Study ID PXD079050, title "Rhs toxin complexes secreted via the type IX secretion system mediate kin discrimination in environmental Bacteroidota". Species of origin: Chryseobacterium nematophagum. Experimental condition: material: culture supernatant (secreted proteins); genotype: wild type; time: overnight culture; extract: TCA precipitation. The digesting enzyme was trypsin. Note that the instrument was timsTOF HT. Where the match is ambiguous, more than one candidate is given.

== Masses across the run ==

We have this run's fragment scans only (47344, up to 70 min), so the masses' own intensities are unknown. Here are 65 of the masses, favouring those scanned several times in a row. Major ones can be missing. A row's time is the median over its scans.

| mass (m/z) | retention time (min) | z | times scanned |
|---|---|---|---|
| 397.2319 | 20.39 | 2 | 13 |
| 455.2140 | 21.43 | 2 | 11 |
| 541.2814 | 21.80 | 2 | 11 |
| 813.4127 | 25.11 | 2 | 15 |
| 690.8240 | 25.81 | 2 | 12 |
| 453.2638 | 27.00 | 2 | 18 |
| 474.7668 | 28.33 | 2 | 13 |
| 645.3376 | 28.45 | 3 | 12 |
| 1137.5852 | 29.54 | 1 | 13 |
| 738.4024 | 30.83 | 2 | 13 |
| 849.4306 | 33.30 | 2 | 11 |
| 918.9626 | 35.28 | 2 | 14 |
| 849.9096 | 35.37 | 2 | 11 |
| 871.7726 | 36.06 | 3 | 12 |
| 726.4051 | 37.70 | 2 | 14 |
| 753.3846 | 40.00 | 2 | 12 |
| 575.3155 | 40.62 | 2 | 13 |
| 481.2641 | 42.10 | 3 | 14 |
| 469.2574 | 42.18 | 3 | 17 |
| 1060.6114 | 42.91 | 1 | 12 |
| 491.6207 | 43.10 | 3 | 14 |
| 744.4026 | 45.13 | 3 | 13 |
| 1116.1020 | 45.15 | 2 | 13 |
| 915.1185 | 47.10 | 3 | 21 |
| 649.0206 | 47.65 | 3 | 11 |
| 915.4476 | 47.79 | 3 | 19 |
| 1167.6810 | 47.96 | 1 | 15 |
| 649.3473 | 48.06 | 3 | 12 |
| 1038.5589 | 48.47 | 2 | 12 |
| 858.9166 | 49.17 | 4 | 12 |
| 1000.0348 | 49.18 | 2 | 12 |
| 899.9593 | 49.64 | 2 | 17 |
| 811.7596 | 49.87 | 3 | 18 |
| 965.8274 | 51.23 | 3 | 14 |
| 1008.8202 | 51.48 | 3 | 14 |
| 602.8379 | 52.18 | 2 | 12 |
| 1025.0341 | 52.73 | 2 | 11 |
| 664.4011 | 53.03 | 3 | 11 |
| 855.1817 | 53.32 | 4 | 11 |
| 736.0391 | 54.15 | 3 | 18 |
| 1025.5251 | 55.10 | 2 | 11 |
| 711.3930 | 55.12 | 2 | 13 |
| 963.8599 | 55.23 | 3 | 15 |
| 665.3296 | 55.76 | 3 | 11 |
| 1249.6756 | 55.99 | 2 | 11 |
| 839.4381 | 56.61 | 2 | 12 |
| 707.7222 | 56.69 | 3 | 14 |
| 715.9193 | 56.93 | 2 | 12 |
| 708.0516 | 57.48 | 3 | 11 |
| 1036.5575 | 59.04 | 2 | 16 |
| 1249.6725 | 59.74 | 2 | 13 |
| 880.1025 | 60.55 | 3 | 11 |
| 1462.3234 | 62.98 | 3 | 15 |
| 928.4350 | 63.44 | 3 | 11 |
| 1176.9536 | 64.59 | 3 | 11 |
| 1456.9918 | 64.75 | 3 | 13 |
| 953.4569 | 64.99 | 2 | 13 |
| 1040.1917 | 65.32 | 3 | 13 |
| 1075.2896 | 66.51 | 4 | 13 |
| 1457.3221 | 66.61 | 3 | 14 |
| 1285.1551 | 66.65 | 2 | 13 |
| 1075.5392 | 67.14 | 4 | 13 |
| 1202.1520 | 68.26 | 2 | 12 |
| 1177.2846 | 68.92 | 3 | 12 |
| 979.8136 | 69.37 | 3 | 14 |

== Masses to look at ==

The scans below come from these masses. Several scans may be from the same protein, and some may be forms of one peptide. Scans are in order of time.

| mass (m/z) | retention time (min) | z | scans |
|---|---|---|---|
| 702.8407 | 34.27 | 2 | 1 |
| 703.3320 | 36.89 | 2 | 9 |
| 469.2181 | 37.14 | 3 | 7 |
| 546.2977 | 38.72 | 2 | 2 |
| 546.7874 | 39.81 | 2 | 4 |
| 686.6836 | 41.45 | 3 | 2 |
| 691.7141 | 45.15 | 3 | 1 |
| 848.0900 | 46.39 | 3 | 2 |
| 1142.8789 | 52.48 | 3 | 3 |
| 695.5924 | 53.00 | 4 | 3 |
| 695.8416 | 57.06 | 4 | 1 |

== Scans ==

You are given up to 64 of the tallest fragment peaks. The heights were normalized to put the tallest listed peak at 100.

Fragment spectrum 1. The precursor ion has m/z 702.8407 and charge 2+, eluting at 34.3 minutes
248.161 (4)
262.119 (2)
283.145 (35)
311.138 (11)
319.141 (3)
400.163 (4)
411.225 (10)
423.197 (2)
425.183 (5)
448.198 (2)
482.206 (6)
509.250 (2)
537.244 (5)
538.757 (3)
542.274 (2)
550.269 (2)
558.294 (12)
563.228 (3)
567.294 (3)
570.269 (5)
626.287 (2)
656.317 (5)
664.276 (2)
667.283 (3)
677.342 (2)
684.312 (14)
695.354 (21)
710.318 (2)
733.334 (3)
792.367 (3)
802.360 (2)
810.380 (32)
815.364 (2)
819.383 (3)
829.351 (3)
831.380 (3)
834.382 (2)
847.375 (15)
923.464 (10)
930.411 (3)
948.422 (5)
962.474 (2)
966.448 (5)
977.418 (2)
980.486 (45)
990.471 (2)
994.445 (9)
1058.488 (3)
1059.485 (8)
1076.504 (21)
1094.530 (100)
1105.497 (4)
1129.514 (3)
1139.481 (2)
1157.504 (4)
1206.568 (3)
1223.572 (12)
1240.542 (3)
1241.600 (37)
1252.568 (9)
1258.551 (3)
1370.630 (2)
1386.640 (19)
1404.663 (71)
Call: YFNGIDHFYTK, confident, 99%
Protein: MACPF domain-containing protein (D1632_02700, A0A3M7LDU7)
Fragment matches:
mz,ion
248.161,y2
411.225,y3
558.294,y4
695.354,y5
810.380,y6
923.464,y7
980.486,y8
1094.530,y9
1241.600,y10
311.138,b2
425.183,b3
482.206,b4
710.318,b6
847.375,b7
994.445,b8
1157.504,b9
1258.551,b10
677.342,y5-H2O
792.367,y6-H2O
962.474,y8-H2O
977.418,b8-NH3
1240.542,b10-H2O
283.145,a2
819.383,a7
966.448,a8
1129.514,a9
1404.663,prec
262.119,int. FN
319.141,int. FNG
400.163,int. DHF
423.197,int. GIDH
448.198,int. HFY
563.228,int. DHFY

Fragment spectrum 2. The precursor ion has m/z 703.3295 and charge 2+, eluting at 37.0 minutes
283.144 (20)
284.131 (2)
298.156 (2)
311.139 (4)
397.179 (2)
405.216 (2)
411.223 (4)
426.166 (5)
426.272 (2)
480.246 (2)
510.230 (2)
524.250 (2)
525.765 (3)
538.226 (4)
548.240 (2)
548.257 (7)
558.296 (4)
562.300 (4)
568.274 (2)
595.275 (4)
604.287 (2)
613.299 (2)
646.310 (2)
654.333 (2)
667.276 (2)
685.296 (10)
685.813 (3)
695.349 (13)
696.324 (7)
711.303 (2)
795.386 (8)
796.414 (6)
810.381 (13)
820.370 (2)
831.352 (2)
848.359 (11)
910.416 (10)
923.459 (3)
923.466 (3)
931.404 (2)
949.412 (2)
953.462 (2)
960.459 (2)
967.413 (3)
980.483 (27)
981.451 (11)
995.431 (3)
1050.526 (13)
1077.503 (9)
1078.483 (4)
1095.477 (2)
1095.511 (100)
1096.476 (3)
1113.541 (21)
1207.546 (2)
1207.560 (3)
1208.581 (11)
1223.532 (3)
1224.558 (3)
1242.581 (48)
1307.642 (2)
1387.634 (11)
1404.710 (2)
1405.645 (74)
Relative to scan 1, the neutral mass is about 0.98 Da heavier. The peaks in common include scan 1's b2, y3, y4, y5, y6, y7 and y8. Shifted by that mass: that scan's b3 to 426.166, b6 to 711.303, b7 to 848.359, b8 to 995.431, y9 to 1095.511.
Call: YFN(deam)GIDHFYTK, confident, 99%
Protein: MACPF domain-containing protein (D1632_02700, A0A3M7LDU7)
Fragment matches:
mz,ion
411.223,y3
558.296,y4
695.349,y5
810.381,y6
923.459,y7
980.483,y8
1095.511,y9
548.257,y9++
1242.581,y10
311.139,b2
426.166,b3
711.303,b6
848.359,b7
995.431,b8
397.179,y6-NH3++
1077.503,y9-H2O
1078.483,y9-NH3
1224.558,y10-H2O
283.144,a2
1405.645,prec

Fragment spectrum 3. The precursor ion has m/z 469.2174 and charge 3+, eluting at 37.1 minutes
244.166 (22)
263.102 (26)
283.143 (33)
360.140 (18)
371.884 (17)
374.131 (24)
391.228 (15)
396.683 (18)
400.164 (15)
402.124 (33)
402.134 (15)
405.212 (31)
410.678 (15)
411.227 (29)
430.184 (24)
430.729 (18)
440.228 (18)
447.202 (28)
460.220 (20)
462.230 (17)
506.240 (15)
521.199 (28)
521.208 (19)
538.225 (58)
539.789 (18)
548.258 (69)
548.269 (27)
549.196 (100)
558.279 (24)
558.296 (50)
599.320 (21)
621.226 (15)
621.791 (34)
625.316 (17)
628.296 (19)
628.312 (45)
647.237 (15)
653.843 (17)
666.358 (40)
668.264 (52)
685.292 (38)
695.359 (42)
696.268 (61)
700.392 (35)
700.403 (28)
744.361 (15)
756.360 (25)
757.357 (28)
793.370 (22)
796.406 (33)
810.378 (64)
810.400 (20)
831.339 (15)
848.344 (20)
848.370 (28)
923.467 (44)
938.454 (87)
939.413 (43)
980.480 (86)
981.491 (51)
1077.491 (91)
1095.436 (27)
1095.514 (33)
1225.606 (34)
The same neutral mass as scan 2, in a different charge state and at about the same time. Shared peaks include that scan's y3, y4, y5, y6, y7, y8, y9 and y9++.
Call: YFN(deam)GIDHFYTK, confident, 98%
Protein: MACPF domain-containing protein (D1632_02700, A0A3M7LDU7)
Fragment matches:
mz,ion
411.227,y3
558.296,y4
695.359,y5
810.378,y6
923.467,y7
462.230,y7++
980.480,y8
1095.514,y9
548.258,y9++
621.791,y10++
848.370,b7
396.683,y6-H2O++
1077.491,y9-H2O
831.339,b7-NH3
283.143,a2
400.164,int. DHF
981.491,y8 M+1

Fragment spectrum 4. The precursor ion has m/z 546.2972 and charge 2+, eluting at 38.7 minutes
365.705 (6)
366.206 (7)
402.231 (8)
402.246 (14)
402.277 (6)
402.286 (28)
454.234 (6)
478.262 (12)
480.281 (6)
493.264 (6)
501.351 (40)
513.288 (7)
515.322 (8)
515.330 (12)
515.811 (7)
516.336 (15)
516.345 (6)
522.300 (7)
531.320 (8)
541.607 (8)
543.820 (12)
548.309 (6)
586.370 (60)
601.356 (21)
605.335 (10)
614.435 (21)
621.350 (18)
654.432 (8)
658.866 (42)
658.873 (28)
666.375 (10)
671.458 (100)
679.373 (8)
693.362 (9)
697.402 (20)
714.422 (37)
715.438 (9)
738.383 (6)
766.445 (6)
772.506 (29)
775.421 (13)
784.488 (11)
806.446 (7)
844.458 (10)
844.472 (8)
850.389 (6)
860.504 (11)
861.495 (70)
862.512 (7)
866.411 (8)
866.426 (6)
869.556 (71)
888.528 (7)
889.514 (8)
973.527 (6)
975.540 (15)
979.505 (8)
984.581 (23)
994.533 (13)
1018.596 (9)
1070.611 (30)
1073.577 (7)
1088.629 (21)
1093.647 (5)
Call: TEFQALLNR, confident, 99%
Protein: MACPF domain-containing protein (D1632_02700, A0A3M7LDU7)
Fragment matches:
mz,ion
402.246,y3
515.330,y4
586.370,y5
714.422,y6
861.495,y7
697.402,y6-NH3
844.472,y7-NH3

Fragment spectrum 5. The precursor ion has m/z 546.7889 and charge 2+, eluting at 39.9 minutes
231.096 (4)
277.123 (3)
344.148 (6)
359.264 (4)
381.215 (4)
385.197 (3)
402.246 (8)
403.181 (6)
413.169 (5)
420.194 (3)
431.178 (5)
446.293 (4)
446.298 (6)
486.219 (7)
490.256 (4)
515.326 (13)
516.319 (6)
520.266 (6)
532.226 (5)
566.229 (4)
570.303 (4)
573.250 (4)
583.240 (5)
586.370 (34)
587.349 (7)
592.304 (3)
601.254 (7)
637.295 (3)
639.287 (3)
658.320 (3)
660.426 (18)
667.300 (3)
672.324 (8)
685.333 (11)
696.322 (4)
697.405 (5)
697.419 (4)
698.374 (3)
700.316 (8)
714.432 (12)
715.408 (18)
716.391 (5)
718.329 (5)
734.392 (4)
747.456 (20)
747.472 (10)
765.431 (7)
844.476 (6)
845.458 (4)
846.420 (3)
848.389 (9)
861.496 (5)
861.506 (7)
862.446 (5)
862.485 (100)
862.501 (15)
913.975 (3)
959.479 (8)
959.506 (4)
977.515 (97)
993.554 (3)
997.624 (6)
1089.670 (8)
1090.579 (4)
Compared with scan 4, the neutral mass is about 0.98 Da heavier. The peaks in common include that scan's y3, y4 and y5. Shifted by that mass: scan 4's y6 to 715.408, y7 to 862.485.
Call: TEFQ(deam)ALLNR, confident, 98%
Protein: MACPF domain-containing protein (D1632_02700, A0A3M7LDU7)
Fragment matches:
mz,ion
402.246,y3
515.326,y4
586.370,y5
715.408,y6
862.485,y7
231.096,b2
698.374,y6-NH3
845.458,y7-NH3

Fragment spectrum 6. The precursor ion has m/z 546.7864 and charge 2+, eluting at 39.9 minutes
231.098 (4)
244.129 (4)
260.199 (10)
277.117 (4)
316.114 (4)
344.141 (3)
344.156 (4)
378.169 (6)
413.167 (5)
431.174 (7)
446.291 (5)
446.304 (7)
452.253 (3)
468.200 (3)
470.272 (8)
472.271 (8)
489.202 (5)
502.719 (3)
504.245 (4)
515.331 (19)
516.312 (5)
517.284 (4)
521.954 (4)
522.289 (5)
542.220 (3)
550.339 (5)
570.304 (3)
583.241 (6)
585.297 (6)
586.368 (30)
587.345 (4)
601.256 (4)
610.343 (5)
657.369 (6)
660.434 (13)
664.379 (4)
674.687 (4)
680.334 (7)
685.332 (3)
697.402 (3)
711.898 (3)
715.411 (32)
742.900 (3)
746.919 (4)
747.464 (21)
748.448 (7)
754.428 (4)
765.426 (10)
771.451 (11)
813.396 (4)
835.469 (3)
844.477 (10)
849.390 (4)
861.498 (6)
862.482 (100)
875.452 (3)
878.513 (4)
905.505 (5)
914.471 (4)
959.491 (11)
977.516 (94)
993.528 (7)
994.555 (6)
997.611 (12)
The same precursor as scan 5 and at about the same time. Recurring here: scan 5's b2, y4, y5, y6 and y7.
Call: TEFQ(deam)ALLNR, fairly confident, 95%
Protein: MACPF domain-containing protein (D1632_02700, A0A3M7LDU7)
Fragment matches:
mz,ion
515.331,y4
586.368,y5
715.411,y6
862.482,y7
231.098,b2
378.169,b3
489.202,b4-H2O

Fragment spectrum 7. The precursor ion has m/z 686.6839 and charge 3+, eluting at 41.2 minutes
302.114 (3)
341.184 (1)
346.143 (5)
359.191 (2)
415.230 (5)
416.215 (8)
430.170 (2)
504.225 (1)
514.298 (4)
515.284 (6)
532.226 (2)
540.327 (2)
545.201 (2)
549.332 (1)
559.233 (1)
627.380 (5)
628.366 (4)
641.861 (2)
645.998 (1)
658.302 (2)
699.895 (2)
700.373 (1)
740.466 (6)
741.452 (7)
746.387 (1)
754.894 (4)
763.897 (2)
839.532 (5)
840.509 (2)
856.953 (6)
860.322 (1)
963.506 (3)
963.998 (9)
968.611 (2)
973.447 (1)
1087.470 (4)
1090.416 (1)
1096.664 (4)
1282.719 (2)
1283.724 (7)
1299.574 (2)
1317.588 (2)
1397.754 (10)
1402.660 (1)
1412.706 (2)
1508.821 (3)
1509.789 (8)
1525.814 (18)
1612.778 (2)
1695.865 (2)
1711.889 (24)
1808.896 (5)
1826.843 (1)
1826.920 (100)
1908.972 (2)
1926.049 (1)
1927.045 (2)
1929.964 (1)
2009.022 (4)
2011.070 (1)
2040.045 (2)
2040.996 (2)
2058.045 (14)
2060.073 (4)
Call: no confident match
Seems to contain ions of: MVDWQDGEEKVIIVGPNK (3+, m/z 686.35): b3 346.143, y4 415.230, y5 514.298, b4 532.226, y6 627.380, y7 740.466, y8 839.532, b9 1090.416, y13 1397.754, y14 1525.814, y16 1826.920

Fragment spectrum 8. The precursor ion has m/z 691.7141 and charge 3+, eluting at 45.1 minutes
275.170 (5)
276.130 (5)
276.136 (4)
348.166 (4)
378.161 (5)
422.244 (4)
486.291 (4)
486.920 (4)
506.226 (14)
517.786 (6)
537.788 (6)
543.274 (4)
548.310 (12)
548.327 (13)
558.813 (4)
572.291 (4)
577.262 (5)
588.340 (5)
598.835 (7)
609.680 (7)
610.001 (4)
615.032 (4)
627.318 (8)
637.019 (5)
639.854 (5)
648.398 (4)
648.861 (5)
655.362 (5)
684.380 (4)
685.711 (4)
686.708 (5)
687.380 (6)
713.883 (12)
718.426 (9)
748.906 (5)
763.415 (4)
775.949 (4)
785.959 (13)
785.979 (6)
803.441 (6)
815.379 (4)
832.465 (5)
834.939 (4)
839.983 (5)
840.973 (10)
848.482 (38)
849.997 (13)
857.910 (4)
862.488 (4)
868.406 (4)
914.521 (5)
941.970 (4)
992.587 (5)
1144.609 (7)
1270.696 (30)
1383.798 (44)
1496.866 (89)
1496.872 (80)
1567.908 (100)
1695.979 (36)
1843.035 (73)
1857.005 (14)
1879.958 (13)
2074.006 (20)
Compared with scan 4, this peptide measures about 981.54 Da heavier. Shifted by that mass: that scan's y3 to 1383.798 (y12 here), y4 to 1496.872 (y13 here), y5 to 1567.908 (y14 here), y6 to 1695.979 (y15 here), y7 to 1843.035 (y16 here).
Call: TEFQALLNRAPNAVPIYR, confident, 99%
Protein: MACPF domain-containing protein (D1632_02700, A0A3M7LDU7)
Fragment matches:
mz,ion
548.327,y4
718.426,y6
832.465,y7
1270.696,y11
1383.798,y12
1496.872,y13
1567.908,y14
1695.979,y15
848.482,y15++
1843.035,y16
378.161,b3
506.226,b4
577.262,b5
803.441,b7
1144.609,b10
713.883,b13++
763.415,b14++
775.949,y14-NH3++
839.983,y15-NH3++
685.711,prec-H2O+++
276.136,int. FQ

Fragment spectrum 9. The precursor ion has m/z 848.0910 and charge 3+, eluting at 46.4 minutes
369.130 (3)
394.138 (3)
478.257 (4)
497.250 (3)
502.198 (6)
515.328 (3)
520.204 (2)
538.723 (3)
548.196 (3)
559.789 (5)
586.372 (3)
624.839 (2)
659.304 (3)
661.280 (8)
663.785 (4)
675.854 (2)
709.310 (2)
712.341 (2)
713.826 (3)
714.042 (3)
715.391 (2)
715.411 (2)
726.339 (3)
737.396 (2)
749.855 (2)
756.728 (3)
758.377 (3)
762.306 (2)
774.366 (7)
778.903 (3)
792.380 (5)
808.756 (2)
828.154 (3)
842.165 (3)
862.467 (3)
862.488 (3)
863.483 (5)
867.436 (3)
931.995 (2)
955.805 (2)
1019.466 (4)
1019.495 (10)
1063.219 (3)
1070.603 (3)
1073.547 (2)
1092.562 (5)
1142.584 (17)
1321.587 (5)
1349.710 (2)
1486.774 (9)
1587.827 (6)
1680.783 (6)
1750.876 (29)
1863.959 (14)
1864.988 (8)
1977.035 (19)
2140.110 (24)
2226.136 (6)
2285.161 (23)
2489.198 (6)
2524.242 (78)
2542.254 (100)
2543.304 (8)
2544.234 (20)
Compared with scan 5, the neutral mass is about 1449.69 Da heavier. Shared peaks include scan 5's y4, y5, y6 and y7. Shifted by that mass: scan 5's b2 to 1680.783 (b14 here).
Call: EEGSYLLYTHEKTEFQ(deam)ALLNR, confident, 98%
Protein: MACPF domain-containing protein (D1632_02700, A0A3M7LDU7)
Fragment matches:
mz,ion
515.328,y4
586.372,y5
715.411,y6
862.488,y7
1092.562,y9
1349.710,y11
1486.774,y12
1587.827,y13
1750.876,y14
1863.959,y15
1977.035,y16
2140.110,y17
1142.584,y19++
792.380,b7
1680.783,b14
867.436,y14-NH3++
548.196,b5-H2O
661.280,b6-H2O
774.366,b7-H2O
2542.254,prec

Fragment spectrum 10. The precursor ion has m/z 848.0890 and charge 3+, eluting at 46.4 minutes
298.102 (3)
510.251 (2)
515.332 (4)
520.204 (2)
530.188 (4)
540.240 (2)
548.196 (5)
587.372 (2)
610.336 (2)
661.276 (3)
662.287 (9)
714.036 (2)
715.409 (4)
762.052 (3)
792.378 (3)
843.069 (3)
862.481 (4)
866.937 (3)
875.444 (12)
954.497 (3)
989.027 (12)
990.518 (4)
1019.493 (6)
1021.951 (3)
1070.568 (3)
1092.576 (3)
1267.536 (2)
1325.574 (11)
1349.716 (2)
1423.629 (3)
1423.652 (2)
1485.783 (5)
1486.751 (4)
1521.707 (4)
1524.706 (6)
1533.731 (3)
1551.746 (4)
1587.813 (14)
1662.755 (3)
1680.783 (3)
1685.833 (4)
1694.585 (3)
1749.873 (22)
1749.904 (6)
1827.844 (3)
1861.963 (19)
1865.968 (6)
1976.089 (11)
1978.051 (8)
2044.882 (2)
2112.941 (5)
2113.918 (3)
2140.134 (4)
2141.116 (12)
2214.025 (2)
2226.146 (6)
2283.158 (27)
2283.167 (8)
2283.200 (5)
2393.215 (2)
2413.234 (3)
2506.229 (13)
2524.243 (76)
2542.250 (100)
Same precursor as scan 9 and at about the same time. Recurring here: scan 9's y4, y6, y7, y9, y11, y12, y13 and y17.
Call: EEGSYLLYTHEKTEFQ(deam)ALLNR, fairly confident, 95%
Protein: MACPF domain-containing protein (D1632_02700, A0A3M7LDU7)
Fragment matches:
mz,ion
515.332,y4
715.409,y6
862.481,y7
1092.576,y9
1349.716,y11
1486.751,y12
1587.813,y13
989.027,y16++
2140.134,y17
1070.568,y17++
2413.234,y20
792.378,b7
1551.746,b13
1680.783,b14
1827.844,b15
866.937,y14-H2O++
298.102,b3-H2O
548.196,b5-H2O
661.276,b6-H2O
1533.731,b13-H2O
1662.755,b14-H2O
2542.250,prec

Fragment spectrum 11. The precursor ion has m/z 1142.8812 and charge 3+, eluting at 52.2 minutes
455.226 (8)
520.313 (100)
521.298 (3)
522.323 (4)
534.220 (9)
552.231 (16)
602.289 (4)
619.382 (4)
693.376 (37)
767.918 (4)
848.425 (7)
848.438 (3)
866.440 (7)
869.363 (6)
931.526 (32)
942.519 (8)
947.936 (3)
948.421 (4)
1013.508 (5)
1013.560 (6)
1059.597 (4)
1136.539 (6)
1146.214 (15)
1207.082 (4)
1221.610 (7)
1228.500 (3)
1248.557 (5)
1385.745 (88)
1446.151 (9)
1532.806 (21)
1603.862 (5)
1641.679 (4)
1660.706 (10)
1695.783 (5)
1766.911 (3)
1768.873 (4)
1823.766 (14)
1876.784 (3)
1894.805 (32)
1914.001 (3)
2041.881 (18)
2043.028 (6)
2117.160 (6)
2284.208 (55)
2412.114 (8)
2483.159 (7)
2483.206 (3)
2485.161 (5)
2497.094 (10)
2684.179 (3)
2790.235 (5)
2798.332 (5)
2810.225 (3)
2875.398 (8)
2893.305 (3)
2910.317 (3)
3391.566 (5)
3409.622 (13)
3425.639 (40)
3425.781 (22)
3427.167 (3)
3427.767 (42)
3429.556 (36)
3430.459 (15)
Call: TEGTYPGYTEEGVEFYAFPTQQPNTVPIYK, fairly confident, 90%
Protein: MACPF domain-containing protein (D1632_02700, A0A3M7LDU7)
Fragment matches:
mz,ion
520.313,y4
619.382,y5
931.526,y8
1385.745,y12
693.376,y12++
1532.806,y13
1603.862,y14
1766.911,y15
1914.001,y16
2043.028,y17
2875.398,y25
552.231,b5
869.363,b8
1228.500,b11
1660.706,b15
1823.766,b16
1894.805,b17
2041.881,b18
1013.508,y17-NH3++
534.220,b5-H2O
1876.784,b17-H2O
2790.235,b25-H2O
455.226,int. PTQQ

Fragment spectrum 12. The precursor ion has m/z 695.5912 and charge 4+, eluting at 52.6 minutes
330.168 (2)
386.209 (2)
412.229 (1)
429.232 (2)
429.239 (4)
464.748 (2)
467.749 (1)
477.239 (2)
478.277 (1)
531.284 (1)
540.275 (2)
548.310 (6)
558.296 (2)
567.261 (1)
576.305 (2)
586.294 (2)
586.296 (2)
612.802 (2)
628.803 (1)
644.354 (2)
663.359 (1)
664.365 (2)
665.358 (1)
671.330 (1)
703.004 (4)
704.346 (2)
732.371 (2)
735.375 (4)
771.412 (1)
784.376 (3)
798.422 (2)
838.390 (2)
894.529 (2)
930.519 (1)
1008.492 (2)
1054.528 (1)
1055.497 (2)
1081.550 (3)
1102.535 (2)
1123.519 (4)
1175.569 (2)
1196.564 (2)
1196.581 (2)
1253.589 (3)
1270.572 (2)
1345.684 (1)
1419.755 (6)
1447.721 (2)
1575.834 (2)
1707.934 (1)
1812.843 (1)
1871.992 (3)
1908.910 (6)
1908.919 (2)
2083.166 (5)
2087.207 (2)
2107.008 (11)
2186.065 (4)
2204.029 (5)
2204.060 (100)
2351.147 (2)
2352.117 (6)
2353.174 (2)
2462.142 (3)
Call: VSLEFPPTPIHQYFN(deam)GIDHFYTR, fairly confident, 90%
Protein: MACPF domain-containing protein (D1632_02700, A0A3M7LDU7)
Fragment matches:
mz,ion
586.296,y4
838.390,y6
1008.492,y8
1123.519,y9
1270.572,y10
1908.910,y15
2107.008,y17
703.004,y17+++
2204.060,y18
1102.535,y18++
2351.147,y19
784.376,y19+++
429.232,b4
576.305,b5
2186.065,y18-H2O
2462.142,y20-H2O
558.296,b5-H2O
665.358,b12-NH3++
548.310,a5
330.168,int. SLE
477.239,int. SLEF

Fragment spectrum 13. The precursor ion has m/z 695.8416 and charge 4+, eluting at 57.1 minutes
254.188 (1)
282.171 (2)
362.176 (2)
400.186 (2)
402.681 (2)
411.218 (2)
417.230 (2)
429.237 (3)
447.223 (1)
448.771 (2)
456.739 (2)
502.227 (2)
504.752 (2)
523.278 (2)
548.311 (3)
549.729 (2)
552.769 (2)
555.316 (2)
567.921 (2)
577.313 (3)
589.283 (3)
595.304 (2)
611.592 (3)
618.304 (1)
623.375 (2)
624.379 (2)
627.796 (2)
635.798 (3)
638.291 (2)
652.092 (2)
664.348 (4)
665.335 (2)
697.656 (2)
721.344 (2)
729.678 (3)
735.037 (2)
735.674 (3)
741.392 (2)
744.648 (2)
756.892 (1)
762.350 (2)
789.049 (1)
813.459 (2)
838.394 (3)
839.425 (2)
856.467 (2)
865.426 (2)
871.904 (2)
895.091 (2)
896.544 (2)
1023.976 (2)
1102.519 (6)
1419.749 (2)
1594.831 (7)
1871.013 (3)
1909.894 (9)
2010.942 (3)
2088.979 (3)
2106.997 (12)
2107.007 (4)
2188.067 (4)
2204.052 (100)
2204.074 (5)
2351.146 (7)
Call: VSLEFPPTPIHQYFN(deam)GIDHFYTR isolated at M+1, fairly confident, 85%
Protein: MACPF domain-containing protein (D1632_02700, A0A3M7LDU7)
Fragment matches:
mz,ion
362.176,y5++
838.394,y6
504.752,y8++
635.798,y10++
2107.007,y17
2204.052,y18
1102.519,y18++
2351.146,y19
429.237,b4
2088.979,y17-H2O
411.218,b4-H2O
665.335,b12-NH3++

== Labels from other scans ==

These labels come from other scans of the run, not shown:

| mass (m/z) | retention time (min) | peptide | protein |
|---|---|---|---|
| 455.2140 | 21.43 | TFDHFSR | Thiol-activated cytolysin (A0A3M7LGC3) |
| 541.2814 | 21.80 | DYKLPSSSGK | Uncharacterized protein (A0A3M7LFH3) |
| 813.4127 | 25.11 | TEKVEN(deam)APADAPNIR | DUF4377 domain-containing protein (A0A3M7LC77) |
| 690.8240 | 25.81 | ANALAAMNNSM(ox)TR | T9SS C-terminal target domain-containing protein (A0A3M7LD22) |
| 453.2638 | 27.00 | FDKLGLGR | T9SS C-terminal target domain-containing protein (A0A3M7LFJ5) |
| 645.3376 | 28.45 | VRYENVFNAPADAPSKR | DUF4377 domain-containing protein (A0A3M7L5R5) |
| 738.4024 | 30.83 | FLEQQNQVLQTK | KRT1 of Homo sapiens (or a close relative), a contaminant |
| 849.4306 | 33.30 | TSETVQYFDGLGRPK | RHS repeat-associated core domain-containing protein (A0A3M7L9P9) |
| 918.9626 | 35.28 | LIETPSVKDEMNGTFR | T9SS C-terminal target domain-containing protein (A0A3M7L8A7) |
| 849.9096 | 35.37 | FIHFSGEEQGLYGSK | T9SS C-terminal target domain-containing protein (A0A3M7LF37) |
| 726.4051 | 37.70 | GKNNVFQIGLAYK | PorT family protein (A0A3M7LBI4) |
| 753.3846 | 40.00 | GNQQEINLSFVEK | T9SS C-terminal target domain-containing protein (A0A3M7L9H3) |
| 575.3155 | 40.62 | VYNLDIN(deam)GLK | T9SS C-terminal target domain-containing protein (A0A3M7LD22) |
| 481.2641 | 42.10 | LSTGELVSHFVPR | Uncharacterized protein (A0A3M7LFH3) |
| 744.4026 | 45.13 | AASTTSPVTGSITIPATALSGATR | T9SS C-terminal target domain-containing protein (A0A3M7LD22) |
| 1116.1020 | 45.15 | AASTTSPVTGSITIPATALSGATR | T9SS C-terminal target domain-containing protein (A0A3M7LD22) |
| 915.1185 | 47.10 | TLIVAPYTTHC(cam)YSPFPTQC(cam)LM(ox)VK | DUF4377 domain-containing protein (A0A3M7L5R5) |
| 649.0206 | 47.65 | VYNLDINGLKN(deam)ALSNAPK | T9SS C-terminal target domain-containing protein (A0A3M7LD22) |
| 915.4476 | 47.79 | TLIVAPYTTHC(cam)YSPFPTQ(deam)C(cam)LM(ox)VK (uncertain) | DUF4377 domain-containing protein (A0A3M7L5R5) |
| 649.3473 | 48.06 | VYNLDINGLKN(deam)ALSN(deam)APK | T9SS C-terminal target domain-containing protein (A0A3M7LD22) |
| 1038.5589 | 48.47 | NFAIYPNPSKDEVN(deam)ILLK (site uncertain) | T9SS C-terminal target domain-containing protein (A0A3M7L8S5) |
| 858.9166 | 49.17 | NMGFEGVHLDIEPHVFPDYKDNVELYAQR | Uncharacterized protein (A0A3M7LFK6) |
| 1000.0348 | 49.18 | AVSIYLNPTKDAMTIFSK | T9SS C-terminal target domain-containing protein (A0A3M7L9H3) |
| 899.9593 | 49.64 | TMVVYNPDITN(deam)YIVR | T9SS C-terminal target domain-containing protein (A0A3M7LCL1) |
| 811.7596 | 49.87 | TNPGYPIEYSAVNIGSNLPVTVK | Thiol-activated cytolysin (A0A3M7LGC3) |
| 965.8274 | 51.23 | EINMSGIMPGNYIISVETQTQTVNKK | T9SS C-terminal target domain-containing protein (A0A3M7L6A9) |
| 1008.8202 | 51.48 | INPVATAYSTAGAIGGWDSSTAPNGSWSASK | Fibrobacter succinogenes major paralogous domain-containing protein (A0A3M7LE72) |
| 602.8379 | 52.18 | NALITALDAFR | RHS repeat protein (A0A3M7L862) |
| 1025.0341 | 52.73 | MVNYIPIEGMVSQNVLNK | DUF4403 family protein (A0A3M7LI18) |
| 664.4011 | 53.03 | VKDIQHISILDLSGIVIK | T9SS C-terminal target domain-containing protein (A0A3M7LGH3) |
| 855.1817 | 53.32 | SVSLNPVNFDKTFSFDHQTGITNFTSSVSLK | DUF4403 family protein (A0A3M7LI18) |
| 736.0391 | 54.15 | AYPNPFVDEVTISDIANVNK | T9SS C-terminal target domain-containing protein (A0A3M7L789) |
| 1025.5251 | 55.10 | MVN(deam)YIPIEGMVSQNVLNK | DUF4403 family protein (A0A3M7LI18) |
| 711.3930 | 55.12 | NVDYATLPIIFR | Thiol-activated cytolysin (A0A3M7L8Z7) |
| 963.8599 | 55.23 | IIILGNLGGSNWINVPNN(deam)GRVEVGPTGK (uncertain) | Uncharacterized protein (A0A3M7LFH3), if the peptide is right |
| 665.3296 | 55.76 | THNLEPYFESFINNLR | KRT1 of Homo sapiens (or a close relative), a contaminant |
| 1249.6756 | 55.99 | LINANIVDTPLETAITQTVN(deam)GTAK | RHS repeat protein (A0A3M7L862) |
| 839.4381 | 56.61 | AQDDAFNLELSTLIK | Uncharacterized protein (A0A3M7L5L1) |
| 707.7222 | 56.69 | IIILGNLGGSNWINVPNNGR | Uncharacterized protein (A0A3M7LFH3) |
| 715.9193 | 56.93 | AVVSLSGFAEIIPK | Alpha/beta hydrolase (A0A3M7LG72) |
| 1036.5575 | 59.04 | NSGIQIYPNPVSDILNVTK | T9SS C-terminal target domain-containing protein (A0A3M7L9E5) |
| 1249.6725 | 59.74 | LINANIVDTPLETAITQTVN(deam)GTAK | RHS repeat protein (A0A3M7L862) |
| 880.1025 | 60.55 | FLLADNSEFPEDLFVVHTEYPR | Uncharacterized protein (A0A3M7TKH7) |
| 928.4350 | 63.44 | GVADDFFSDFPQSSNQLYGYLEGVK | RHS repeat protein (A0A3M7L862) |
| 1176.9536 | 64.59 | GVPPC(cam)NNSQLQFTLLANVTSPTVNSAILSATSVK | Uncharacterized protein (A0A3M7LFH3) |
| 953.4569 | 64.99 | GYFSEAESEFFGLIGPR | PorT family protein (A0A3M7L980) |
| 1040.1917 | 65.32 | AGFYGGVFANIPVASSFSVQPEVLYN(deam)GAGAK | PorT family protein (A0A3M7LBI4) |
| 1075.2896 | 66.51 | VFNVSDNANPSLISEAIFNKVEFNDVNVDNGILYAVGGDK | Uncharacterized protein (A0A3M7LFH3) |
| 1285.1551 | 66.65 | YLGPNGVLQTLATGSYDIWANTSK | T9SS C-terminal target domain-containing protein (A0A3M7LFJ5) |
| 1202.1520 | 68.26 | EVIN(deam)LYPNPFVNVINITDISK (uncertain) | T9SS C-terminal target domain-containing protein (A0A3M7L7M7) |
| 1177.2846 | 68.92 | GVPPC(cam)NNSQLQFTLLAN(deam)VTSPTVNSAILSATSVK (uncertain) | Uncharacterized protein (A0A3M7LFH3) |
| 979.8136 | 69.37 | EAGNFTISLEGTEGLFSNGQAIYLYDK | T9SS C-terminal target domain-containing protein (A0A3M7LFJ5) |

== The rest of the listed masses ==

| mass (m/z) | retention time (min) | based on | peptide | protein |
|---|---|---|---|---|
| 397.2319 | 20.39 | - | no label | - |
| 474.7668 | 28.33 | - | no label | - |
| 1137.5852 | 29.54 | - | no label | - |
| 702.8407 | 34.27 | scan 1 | YFNGIDHFYTK | MACPF domain-containing protein (A0A3M7LDU7) |
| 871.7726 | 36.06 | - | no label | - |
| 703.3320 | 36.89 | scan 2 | YFN(deam)GIDHFYTK | MACPF domain-containing protein (A0A3M7LDU7) |
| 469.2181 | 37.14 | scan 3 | YFN(deam)GIDHFYTK | MACPF domain-containing protein (A0A3M7LDU7) |
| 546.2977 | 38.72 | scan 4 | TEFQALLNR | MACPF domain-containing protein (A0A3M7LDU7) |
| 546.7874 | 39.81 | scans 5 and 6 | TEFQ(deam)ALLNR | MACPF domain-containing protein (A0A3M7LDU7) |
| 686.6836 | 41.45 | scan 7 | no label | - |
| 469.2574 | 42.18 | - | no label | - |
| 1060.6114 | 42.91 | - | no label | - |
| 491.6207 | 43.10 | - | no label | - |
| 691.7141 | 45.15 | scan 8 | TEFQALLNRAPNAVPIYR | MACPF domain-containing protein (A0A3M7LDU7) |
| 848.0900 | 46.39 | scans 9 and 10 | EEGSYLLYTHEKTEFQ(deam)ALLNR | MACPF domain-containing protein (A0A3M7LDU7) |
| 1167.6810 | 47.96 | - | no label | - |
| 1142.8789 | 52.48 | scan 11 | TEGTYPGYTEEGVEFYAFPTQQPNTVPIYK | MACPF domain-containing protein (A0A3M7LDU7) |
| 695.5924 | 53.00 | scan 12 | VSLEFPPTPIHQYFN(deam)GIDHFYTR | MACPF domain-containing protein (A0A3M7LDU7) |
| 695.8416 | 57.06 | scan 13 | VSLEFPPTPIHQYFN(deam)GIDHFYTR isolated at M+1 | MACPF domain-containing protein (A0A3M7LDU7) |
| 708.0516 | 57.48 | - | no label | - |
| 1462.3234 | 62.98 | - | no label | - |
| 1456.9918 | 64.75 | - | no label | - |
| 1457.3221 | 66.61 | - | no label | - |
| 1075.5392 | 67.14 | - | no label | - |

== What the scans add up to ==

- Scans 1, 2, 3, 4, 5, 6, 8, 9, 10, 11, 12 and 13: 6 peptides of MACPF domain-containing protein (D1632_02700, A0A3M7LDU7). These scans cover residues 338-431 of its 460 residues.